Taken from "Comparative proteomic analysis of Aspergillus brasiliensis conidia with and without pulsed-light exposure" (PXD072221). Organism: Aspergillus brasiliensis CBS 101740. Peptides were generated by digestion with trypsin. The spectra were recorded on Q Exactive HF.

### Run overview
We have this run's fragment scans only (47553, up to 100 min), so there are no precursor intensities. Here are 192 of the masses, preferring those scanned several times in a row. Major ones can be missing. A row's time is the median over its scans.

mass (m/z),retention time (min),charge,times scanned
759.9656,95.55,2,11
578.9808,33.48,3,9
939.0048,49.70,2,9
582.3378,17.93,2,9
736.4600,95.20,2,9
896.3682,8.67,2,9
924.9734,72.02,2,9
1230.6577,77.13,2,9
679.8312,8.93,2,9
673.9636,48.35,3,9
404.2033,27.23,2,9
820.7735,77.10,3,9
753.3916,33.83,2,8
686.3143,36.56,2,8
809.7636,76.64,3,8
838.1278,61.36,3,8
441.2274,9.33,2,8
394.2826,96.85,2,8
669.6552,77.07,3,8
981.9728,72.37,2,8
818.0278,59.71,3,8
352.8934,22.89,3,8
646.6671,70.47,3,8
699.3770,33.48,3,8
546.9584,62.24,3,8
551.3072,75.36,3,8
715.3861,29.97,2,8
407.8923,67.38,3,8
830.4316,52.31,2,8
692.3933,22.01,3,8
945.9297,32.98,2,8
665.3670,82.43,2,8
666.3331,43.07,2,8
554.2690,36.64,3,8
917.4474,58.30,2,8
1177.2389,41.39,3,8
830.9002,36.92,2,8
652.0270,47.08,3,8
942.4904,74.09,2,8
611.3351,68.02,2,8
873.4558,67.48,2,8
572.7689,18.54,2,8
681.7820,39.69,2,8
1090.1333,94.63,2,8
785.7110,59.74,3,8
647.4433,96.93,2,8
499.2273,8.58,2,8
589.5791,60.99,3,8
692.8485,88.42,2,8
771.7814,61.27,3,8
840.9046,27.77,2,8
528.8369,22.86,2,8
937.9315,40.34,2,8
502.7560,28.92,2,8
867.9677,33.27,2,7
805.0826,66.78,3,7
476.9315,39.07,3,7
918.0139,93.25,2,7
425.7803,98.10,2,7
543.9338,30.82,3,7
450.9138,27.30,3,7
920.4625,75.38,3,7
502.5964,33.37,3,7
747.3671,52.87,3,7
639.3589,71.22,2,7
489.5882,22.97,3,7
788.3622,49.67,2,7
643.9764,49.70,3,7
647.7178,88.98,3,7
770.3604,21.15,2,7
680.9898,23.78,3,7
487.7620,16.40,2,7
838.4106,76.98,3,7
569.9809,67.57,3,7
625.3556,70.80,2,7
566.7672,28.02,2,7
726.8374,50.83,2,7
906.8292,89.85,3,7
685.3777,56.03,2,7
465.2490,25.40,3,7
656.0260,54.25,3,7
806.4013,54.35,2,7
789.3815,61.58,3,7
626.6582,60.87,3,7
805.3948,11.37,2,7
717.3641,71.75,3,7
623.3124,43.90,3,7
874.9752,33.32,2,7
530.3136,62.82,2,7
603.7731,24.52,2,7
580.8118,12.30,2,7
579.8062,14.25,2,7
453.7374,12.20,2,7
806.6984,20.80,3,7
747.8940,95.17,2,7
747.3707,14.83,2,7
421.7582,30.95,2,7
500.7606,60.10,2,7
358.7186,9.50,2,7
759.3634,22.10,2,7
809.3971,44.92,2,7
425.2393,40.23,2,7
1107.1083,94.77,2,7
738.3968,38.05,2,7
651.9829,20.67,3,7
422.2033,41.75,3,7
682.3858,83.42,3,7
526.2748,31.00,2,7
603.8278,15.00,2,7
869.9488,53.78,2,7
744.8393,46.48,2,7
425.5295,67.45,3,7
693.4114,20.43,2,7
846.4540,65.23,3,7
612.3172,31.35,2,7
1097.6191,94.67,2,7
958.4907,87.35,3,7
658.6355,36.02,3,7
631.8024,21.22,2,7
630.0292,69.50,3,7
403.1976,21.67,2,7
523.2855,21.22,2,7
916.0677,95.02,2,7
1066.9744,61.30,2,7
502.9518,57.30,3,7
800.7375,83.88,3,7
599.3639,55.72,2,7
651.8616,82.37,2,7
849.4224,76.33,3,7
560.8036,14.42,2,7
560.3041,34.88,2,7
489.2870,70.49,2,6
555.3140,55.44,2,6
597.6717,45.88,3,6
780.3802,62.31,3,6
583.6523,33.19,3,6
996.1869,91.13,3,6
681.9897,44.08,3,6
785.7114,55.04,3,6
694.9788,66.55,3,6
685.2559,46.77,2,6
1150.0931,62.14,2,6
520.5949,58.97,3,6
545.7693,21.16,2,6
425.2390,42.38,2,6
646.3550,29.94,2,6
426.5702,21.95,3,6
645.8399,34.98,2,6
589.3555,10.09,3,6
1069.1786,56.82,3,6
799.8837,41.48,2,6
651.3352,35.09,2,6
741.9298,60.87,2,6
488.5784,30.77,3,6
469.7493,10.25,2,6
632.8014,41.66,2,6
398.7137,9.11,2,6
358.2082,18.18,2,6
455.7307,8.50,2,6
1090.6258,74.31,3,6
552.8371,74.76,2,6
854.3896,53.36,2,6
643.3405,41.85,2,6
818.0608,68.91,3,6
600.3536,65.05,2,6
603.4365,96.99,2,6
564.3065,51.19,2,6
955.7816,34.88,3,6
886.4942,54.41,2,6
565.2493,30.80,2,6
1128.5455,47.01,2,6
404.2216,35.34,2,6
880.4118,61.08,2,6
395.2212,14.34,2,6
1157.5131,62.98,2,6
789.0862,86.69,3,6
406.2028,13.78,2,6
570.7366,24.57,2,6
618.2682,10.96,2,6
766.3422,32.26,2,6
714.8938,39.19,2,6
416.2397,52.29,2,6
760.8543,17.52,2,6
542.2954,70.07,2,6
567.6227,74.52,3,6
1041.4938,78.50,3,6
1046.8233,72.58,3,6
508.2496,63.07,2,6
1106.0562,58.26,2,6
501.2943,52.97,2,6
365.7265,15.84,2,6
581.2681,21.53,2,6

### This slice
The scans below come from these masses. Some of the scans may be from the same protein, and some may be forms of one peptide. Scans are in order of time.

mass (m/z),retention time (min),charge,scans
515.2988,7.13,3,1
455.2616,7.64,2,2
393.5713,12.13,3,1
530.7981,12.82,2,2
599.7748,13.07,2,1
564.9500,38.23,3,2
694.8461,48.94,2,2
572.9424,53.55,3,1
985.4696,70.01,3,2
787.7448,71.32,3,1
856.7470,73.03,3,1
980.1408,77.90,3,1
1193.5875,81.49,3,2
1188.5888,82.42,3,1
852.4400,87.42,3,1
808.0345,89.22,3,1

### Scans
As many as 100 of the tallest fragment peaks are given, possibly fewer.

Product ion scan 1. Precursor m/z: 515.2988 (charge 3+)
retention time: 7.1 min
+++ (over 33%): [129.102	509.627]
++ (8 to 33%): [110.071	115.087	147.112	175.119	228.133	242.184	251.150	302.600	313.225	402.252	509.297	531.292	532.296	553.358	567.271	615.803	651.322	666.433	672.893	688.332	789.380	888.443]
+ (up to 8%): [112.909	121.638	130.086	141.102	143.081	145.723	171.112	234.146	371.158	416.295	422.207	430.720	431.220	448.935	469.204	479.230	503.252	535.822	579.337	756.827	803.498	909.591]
Sequence: QAKEQGVHLHLKR
Estimated confidence: 99%
From: 60S ribosomal protein L21 (ASPBRDRAFT_37781, A0A1L9UUU2)
Assignments: 175.12 -> y1 | 416.30 -> y3 | 553.36 -> y4 | 666.43 -> y5 | 803.50 -> y6 | 402.25 -> y6^2 | 672.89 -> y11^2 | 448.94 -> y11^3 | 430.72 -> b8-H2O^2 | 509.30 -> p-H2O^3 | 509.63 -> p-NH3^3 | 110.07 -> immonium H

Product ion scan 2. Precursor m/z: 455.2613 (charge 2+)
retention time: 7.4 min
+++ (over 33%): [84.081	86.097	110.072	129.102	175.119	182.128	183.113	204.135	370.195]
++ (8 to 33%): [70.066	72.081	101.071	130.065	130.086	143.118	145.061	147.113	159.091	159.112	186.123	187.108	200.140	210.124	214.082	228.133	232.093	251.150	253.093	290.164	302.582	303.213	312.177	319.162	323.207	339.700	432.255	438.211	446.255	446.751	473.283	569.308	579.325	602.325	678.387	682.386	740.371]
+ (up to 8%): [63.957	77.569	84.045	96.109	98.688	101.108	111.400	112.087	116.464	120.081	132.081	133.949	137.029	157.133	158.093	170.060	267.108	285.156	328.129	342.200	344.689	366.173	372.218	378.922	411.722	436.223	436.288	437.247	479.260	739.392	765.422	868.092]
Sequence: QVIIHDGK
Estimated confidence: 95%
From: Oxidoreductase molybdopterin-binding domain-containing protein (ASPBRDRAFT_173972, A0A1L9UNY7)
Assignments: 147.11 -> y1 | 204.14 -> y2 | 319.16 -> y3 | 569.31 -> y5 | 285.16 -> y5^2 | 682.39 -> y6 | 228.13 -> b2 | 129.10 -> y1-H2O | 130.09 -> y1-NH3 | 186.12 -> y2-H2O | 187.11 -> y2-NH3 | 438.21 -> y4-H2O | 210.12 -> b2-H2O | 323.21 -> b3-H2O | 436.29 -> b4-H2O | 344.69 -> b6-H2O^2 | 101.07 -> a1 | 200.14 -> a2 | 446.26 -> p-H2O^2 | 446.75 -> p-NH3^2 | 479.26 -> int(IIHD) | 72.08 -> immonium V | 84.05 -> immonium Q-NH3 | 84.08 -> immonium K-NH3 | 86.10 -> immonium L/I | 101.11 -> immonium K | 110.07 -> immonium H

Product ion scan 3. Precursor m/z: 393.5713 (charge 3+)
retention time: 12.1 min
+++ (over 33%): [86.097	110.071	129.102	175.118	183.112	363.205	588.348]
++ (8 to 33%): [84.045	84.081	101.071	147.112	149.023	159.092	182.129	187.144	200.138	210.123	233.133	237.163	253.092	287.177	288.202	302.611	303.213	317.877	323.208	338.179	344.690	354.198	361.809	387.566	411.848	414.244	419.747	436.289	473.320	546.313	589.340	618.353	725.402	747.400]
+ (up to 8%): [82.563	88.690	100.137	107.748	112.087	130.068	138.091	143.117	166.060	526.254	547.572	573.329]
Against scan 2, this peptide measures about 269.18 Da heavier. Shifted by that mass, divided by the ion's charge: scan 2's y2 to 473.32 (y4 here), y3 to 588.35 (y5 here), y5^2 to 419.75 (y7^2 here).
Sequence: QVIIHDGKIR
Estimated confidence: 99%
From: Oxidoreductase molybdopterin-binding domain-containing protein (ASPBRDRAFT_173972, A0A1L9UNY7)
Assignments: 175.12 -> y1 | 288.20 -> y2 | 473.32 -> y4 | 237.16 -> y4^2 | 588.35 -> y5 | 725.40 -> y6 | 363.21 -> y6^2 | 419.75 -> y7^2 | 354.20 -> y6-H2O^2 | 210.12 -> b2-H2O | 323.21 -> b3-H2O | 436.29 -> b4-H2O | 287.18 -> b5-H2O^2 | 344.69 -> b6-H2O^2 | 101.07 -> a1 | 200.14 -> a2 | 387.57 -> p-H2O^3 | 253.09 -> int(HD) | 84.05 -> immonium Q-NH3 | 84.08 -> immonium K-NH3 | 86.10 -> immonium L/I | 110.07 -> immonium H | 112.09 -> immonium R-NH3

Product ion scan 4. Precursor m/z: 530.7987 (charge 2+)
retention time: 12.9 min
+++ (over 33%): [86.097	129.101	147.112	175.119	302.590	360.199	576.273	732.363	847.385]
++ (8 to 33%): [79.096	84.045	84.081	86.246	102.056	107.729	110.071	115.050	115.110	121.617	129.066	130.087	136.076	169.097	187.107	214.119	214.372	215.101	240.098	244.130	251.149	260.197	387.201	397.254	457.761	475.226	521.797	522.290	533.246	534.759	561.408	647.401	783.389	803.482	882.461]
Sequence: EQGVHLHLK
Estimated confidence: 99%
From: 60S ribosomal protein L21 (ASPBRDRAFT_37781, A0A1L9UUU2)
Assignments: 147.11 -> y1 | 260.20 -> y2 | 397.25 -> y3 | 647.40 -> y5 | 803.48 -> y7 | 129.10 -> y1-H2O | 130.09 -> y1-NH3 | 457.76 -> y8-NH3^2 | 240.10 -> b2-H2O | 533.25 -> b5-H2O | 783.39 -> b7-H2O | 102.06 -> a1 | 521.80 -> p-H2O^2 | 522.29 -> p-NH3^2 | 84.05 -> immonium E-H2O | 84.08 -> immonium K-NH3 | 86.10 -> immonium L/I | 110.07 -> immonium H

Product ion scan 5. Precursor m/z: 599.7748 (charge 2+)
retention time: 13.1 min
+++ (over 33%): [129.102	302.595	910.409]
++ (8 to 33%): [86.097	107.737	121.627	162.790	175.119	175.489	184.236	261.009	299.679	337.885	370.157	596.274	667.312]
Sequence: C(cam)KGWAYSGGGR
Estimated confidence: 90%
From: Oxidoreductase molybdopterin-binding domain-containing protein (ASPBRDRAFT_173972, A0A1L9UNY7)
Assignments: 175.12 -> y1 | 596.27 -> y6 | 667.31 -> y7 | 910.41 -> y9

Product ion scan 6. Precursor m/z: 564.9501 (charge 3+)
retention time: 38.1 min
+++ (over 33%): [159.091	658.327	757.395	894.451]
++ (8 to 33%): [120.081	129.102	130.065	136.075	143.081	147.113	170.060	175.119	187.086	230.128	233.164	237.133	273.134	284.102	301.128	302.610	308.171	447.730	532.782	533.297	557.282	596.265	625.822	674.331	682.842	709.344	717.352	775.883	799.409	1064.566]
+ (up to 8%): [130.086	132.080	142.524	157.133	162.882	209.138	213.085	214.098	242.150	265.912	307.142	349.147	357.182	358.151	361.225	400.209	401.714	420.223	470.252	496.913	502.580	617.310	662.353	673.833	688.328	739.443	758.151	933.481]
Sequence: AAWNWGLHVTSSAHR
Estimated confidence: 99%
From: Oxidoreductase molybdopterin-binding domain-containing protein (ASPBRDRAFT_173972, A0A1L9UNY7)
Assignments: 175.12 -> y1 | 470.25 -> y4 | 557.28 -> y5 | 658.33 -> y6 | 757.40 -> y7 | 894.45 -> y8 | 447.73 -> y8^2 | 1064.57 -> y10 | 532.78 -> y10^2 | 625.82 -> y11^2 | 682.84 -> y12^2 | 775.88 -> y13^2 | 143.08 -> b2 | 617.31 -> y11-NH3^2 | 673.83 -> y12-H2O^2 | 674.33 -> y12-NH3^2 | 209.14 -> int(HV-CO) | 237.13 -> int(HV) | 273.13 -> int(WN-CO) | 301.13 -> int(WN) | 308.17 -> int(GLH) | 358.15 -> int(NWG) | 159.09 -> immonium W

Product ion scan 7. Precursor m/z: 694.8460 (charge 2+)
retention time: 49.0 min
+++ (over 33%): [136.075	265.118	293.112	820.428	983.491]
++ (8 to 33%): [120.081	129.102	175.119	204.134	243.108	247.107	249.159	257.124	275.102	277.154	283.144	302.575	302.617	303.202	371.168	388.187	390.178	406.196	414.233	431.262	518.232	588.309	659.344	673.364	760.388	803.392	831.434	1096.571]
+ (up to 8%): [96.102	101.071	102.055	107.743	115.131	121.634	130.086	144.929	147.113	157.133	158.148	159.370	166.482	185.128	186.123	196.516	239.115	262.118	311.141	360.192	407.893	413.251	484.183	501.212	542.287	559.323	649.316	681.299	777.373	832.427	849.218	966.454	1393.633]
Sequence: EYLYFNQQVGK
Estimated confidence: 99%
From: Oxidoreductase molybdopterin-binding domain-containing protein (ASPBRDRAFT_173972, A0A1L9UNY7)
Assignments: 147.11 -> y1 | 204.13 -> y2 | 303.20 -> y3 | 431.26 -> y4 | 559.32 -> y5 | 673.36 -> y6 | 820.43 -> y7 | 983.49 -> y8 | 1096.57 -> y9 | 293.11 -> b2 | 406.20 -> b3 | 129.10 -> y1-H2O | 130.09 -> y1-NH3 | 186.12 -> y2-H2O | 413.25 -> y4-H2O | 414.23 -> y4-NH3 | 542.29 -> y5-NH3 | 803.39 -> y7-NH3 | 966.45 -> y8-NH3 | 275.10 -> b2-H2O | 388.19 -> b3-H2O | 102.06 -> a1 | 265.12 -> a2 | 243.11 -> int(NQ) | 249.16 -> int(YL-CO) | 257.12 -> int(QQ) | 262.12 -> int(FN) | 277.15 -> int(YL) | 283.14 -> int(YF-CO) | 311.14 -> int(YF) | 371.17 -> int(NQQ) | 390.18 -> int(FNQ) | 518.23 -> int(FNQQ) | 101.07 -> immonium Q | 120.08 -> immonium F | 136.08 -> immonium Y

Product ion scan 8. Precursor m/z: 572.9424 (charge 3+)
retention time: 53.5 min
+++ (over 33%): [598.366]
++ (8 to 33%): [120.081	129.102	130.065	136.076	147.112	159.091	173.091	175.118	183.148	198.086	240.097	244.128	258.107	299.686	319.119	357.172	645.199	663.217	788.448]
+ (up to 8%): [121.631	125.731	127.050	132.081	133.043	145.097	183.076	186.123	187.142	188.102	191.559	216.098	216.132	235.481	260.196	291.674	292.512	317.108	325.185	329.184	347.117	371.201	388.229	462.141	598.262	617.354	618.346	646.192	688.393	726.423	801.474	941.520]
Sequence: C(cam)WDNSLNTQPLNVR
Estimated confidence: 99%
From: Oxidoreductase molybdopterin-binding domain-containing protein (ASPBRDRAFT_173972, A0A1L9UNY7)
Assignments: 175.12 -> y1 | 388.23 -> y3 | 598.37 -> y5 | 299.69 -> y5^2 | 726.42 -> y6 | 941.52 -> y8 | 347.12 -> b2 | 462.14 -> b3 | 663.22 -> b5 | 371.20 -> y3-NH3 | 646.19 -> b5-NH3 | 133.04 -> a1 | 319.12 -> a2 | 188.10 -> int(NT-CO) | 198.09 -> int(NT-H2O) | 216.10 -> int(NT) | 317.11 -> int(DNS) | 325.19 -> int(PLN) | 159.09 -> immonium W

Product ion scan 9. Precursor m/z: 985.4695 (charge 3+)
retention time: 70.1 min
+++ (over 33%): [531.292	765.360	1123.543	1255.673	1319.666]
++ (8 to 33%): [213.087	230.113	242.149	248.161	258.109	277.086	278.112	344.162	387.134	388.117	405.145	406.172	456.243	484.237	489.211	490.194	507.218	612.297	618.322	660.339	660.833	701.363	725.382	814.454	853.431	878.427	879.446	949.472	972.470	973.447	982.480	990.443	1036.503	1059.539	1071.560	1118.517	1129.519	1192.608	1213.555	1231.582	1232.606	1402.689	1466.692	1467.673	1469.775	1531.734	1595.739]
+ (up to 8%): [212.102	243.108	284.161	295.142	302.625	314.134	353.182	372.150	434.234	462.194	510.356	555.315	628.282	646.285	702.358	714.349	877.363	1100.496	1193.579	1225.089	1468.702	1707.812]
Sequence: YNQTPTDGIQIQEM(ox)PVSSAIM(ox)SPWTK
Estimated confidence: 99%
From: Oxidoreductase molybdopterin-binding domain-containing protein (ASPBRDRAFT_173972, A0A1L9UNY7)
Assignments: 248.16 -> y2 | 434.23 -> y3 | 531.29 -> y4 | 618.32 -> y5 | 765.36 -> y6 | 878.43 -> y7 | 949.47 -> y8 | 1036.50 -> y9 | 1123.54 -> y10 | 1319.67 -> y12 | 660.34 -> y12^2 | 1466.69 -> y13 | 1595.74 -> y14 | 278.11 -> b2 | 406.17 -> b3 | 507.22 -> b4 | 877.36 -> b8 | 990.44 -> b9 | 1118.52 -> b10 | 1231.58 -> b11 | 701.36 -> y6-CH4SO | 1059.54 -> y10-CH4SO | 1402.69 -> y13-CH4SO | 1531.73 -> y14-CH4SO | 489.21 -> b4-H2O | 490.19 -> b4-NH3 | 1100.50 -> b10-H2O | 212.10 -> int(QT-H2O) | 230.11 -> int(QT) | 242.15 -> int(IQ) | 243.11 -> int(NQ) | 258.11 -> int(QE) | 277.09 -> int(EM(ox)) | 284.16 -> int(PVS) | 314.13 -> int(PTD) | 344.16 -> int(M(ox)PV) | 387.13 -> int(QEM(ox)-H2O) | 405.15 -> int(QEM(ox)) | 484.24 -> int(PTDGI) | 555.32 -> int(PVSSAI) | 612.30 -> int(PTDGIQ)

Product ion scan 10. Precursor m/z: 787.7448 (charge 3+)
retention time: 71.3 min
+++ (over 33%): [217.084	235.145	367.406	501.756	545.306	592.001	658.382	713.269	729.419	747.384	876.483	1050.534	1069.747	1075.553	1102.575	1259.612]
Sequence: VYALDRLDEPSPEFAIIQER
Estimated confidence: 90%
From: Short chain dehydrogenase (ASPBRDRAFT_55797, A0A1L9UHH4)
Assignments: 545.31 -> y4 | 658.38 -> y5 | 729.42 -> y6 | 876.48 -> y7 | 1102.58 -> y9 | 1075.55 -> b9 | 1259.61 -> b11 | 235.15 -> a2

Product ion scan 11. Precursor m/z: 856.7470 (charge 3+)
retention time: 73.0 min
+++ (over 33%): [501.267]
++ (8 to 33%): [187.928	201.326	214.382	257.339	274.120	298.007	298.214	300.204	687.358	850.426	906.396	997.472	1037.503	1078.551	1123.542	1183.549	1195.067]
Sequence: WPERVELSADGGFSWYSVPQEK picked at isotope +1
Estimated confidence: 60%
From: Oxidoreductase molybdopterin-binding domain-containing protein (ASPBRDRAFT_173972, A0A1L9UNY7), if the peptide is right
Assignments: 501.27 -> y4 | 687.36 -> y6 | 850.43 -> y7 | 1123.54 -> y9 | 274.12 -> int(SW)

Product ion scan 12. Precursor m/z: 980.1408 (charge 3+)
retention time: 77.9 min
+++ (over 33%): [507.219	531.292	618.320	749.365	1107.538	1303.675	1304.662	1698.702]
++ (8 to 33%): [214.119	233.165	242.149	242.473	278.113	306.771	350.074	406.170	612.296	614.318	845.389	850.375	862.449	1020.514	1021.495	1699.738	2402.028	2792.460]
Relative to scan 9, the neutral mass is about 15.99 Da lighter. Recurring here: scan 9's b2, b3, b4, y4 and y5. Moved by the same mass: scan 9's y6 to 749.37, y7 to 862.45, y9 to 1020.51, y10 to 1107.54, y12 to 1303.68.
Sequence: YNQTPTDGIQIQEM(ox)PVSSAIMSPWTK
Estimated confidence: 90%
From: Oxidoreductase molybdopterin-binding domain-containing protein (ASPBRDRAFT_173972, A0A1L9UNY7)
Assignments: 531.29 -> y4 | 618.32 -> y5 | 749.37 -> y6 | 862.45 -> y7 | 1020.51 -> y9 | 1107.54 -> y10 | 1303.68 -> y12 | 278.11 -> b2 | 406.17 -> b3 | 507.22 -> b4 | 845.39 -> y15-H2O^2 | 242.15 -> int(IQ) | 612.30 -> int(PTDGIQ)

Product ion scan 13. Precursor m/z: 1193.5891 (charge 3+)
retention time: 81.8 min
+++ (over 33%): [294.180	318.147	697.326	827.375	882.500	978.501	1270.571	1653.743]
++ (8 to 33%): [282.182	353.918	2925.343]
Sequence: M(ox)EHLGIPLAPLTFYQPVPGQTPEQYEQYWK picked at isotope +2
Estimated confidence: 55%
From: Oxidoreductase molybdopterin-binding domain-containing protein (ASPBRDRAFT_173972, A0A1L9UNY7), if the peptide is right
Assignments: 1270.57 -> y9 | 1653.74 -> y13 | 827.38 -> y13^2 | 697.33 -> b6 | 978.50 -> b9 | 282.18 -> int(PLA) | 294.18 -> int(PVP)

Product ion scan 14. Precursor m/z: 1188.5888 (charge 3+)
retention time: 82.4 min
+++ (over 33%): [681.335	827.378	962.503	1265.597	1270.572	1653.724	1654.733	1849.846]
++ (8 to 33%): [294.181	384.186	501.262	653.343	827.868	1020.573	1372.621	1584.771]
Sequence: MEHLGIPLAPLTFYQPVPGQTPEQYEQYWK picked at isotope +3
Estimated confidence: 40%
Close rivals: MEHLGIPLAPLTFYQ(deam)PVPGQTPEQYEQYWK picked at isotope +2 (15%)
Either deamidation, or the instrument picked a heavier isotope.
From: Oxidoreductase molybdopterin-binding domain-containing protein (ASPBRDRAFT_173972, A0A1L9UNY7), if the peptide is right
Assignments (top candidate): 1270.57 -> y9 | 1653.72 -> y13 | 827.38 -> y13^2 | 1849.85 -> y15 | 681.34 -> b6 | 962.50 -> b9 | 653.34 -> a6 | 294.18 -> int(PVP) | 384.19 -> int(PGQT) | 1654.73 -> y13 13C

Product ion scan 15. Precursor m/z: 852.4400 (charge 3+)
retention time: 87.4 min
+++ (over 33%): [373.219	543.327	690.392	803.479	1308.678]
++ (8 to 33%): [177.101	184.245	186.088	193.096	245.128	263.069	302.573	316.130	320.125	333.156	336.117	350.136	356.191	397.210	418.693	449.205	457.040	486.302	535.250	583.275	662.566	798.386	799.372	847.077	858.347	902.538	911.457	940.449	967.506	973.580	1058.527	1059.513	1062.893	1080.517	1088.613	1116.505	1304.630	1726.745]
Sequence: SSYPVAEADTLLGYDAVLFGIPTR
Estimated confidence: 90%
From: Flavodoxin-like domain-containing protein (ASPBRDRAFT_40184, A0A1L9UTN1)
Assignments: 373.22 -> y3 | 486.30 -> y4 | 543.33 -> y5 | 690.39 -> y6 | 803.48 -> y7 | 902.54 -> y8 | 973.58 -> y9 | 1088.61 -> y10 | 1308.68 -> y12 | 1304.63 -> b13 | 356.19 -> y3-NH3 | 967.51 -> y18-NH3^2 | 320.13 -> b3-H2O | 1116.51 -> b11-H2O | 336.12 -> int(GYD) | 350.14 -> int(YDA) | 397.21 -> int(PVAE) | 449.21 -> int(LGYD)

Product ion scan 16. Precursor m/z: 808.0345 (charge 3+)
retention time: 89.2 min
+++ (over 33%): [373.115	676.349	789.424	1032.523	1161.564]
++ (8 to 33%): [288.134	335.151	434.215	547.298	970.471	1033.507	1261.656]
Sequence: TWEMELPC(cam)DVEGWIEIVC(cam)R
Estimated confidence: 90%
From: Oxidoreductase molybdopterin-binding domain-containing protein (ASPBRDRAFT_173972, A0A1L9UNY7)
Assignments: 335.15 -> y2 | 434.22 -> y3 | 547.30 -> y4 | 789.42 -> y6 | 1032.52 -> y8 | 1161.56 -> y9 | 288.13 -> b2 | 373.12 -> int(PC(cam)D)

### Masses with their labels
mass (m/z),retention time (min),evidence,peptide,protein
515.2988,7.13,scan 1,QAKEQGVHLHLKR,60S ribosomal protein L21 (A0A1L9UUU2)
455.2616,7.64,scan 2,QVIIHDGK,Oxidoreductase molybdopterin-binding domain-containing protein (A0A1L9UNY7)
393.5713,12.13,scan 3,QVIIHDGKIR,Oxidoreductase molybdopterin-binding domain-containing protein (A0A1L9UNY7)
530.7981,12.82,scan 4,EQGVHLHLK,60S ribosomal protein L21 (A0A1L9UUU2)
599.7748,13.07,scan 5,C(cam)KGWAYSGGGR,Oxidoreductase molybdopterin-binding domain-containing protein (A0A1L9UNY7)
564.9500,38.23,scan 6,AAWNWGLHVTSSAHR,Oxidoreductase molybdopterin-binding domain-containing protein (A0A1L9UNY7)
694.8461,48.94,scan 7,EYLYFNQQVGK,Oxidoreductase molybdopterin-binding domain-containing protein (A0A1L9UNY7)
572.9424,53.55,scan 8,C(cam)WDNSLNTQPLNVR,Oxidoreductase molybdopterin-binding domain-containing protein (A0A1L9UNY7)
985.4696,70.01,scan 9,YNQTPTDGIQIQEM(ox)PVSSAIM(ox)SPWTK,Oxidoreductase molybdopterin-binding domain-containing protein (A0A1L9UNY7)
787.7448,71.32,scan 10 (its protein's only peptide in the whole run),VYALDRLDEPSPEFAIIQER,Short chain dehydrogenase (A0A1L9UHH4) (rests on one peptide)
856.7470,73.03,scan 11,WPERVELSADGGFSWYSVPQEK picked at isotope +1 (uncertain),"Oxidoreductase molybdopterin-binding domain-containing protein (A0A1L9UNY7), if the peptide is right"
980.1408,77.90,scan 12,YNQTPTDGIQIQEM(ox)PVSSAIMSPWTK,Oxidoreductase molybdopterin-binding domain-containing protein (A0A1L9UNY7)
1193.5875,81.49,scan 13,M(ox)EHLGIPLAPLTFYQPVPGQTPEQYEQYWK picked at isotope +2 (uncertain),"Oxidoreductase molybdopterin-binding domain-containing protein (A0A1L9UNY7), if the peptide is right"
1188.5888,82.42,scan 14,MEHLGIPLAPLTFYQPVPGQTPEQYEQYWK picked at isotope +3 (only a guess),"Oxidoreductase molybdopterin-binding domain-containing protein (A0A1L9UNY7), if the peptide is right"
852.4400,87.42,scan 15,SSYPVAEADTLLGYDAVLFGIPTR,Flavodoxin-like domain-containing protein (A0A1L9UTN1)
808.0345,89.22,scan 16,TWEMELPC(cam)DVEGWIEIVC(cam)R,Oxidoreductase molybdopterin-binding domain-containing protein (A0A1L9UNY7)

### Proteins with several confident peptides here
- Scans 1 and 4: 2 peptides of 60S ribosomal protein L21 (ASPBRDRAFT_37781, A0A1L9UUU2). These scans cover residues 67-79 of its 107 residues.
- Scans 2, 3, 5, 6, 7, 8, 9, 12 and 16: 8 peptides of Oxidoreductase molybdopterin-binding domain-containing protein (ASPBRDRAFT_173972, A0A1L9UNY7). These scans cover residues 378-435 and 468-515 of its 573 residues. Scans 11, 13 and 14 may belong here too.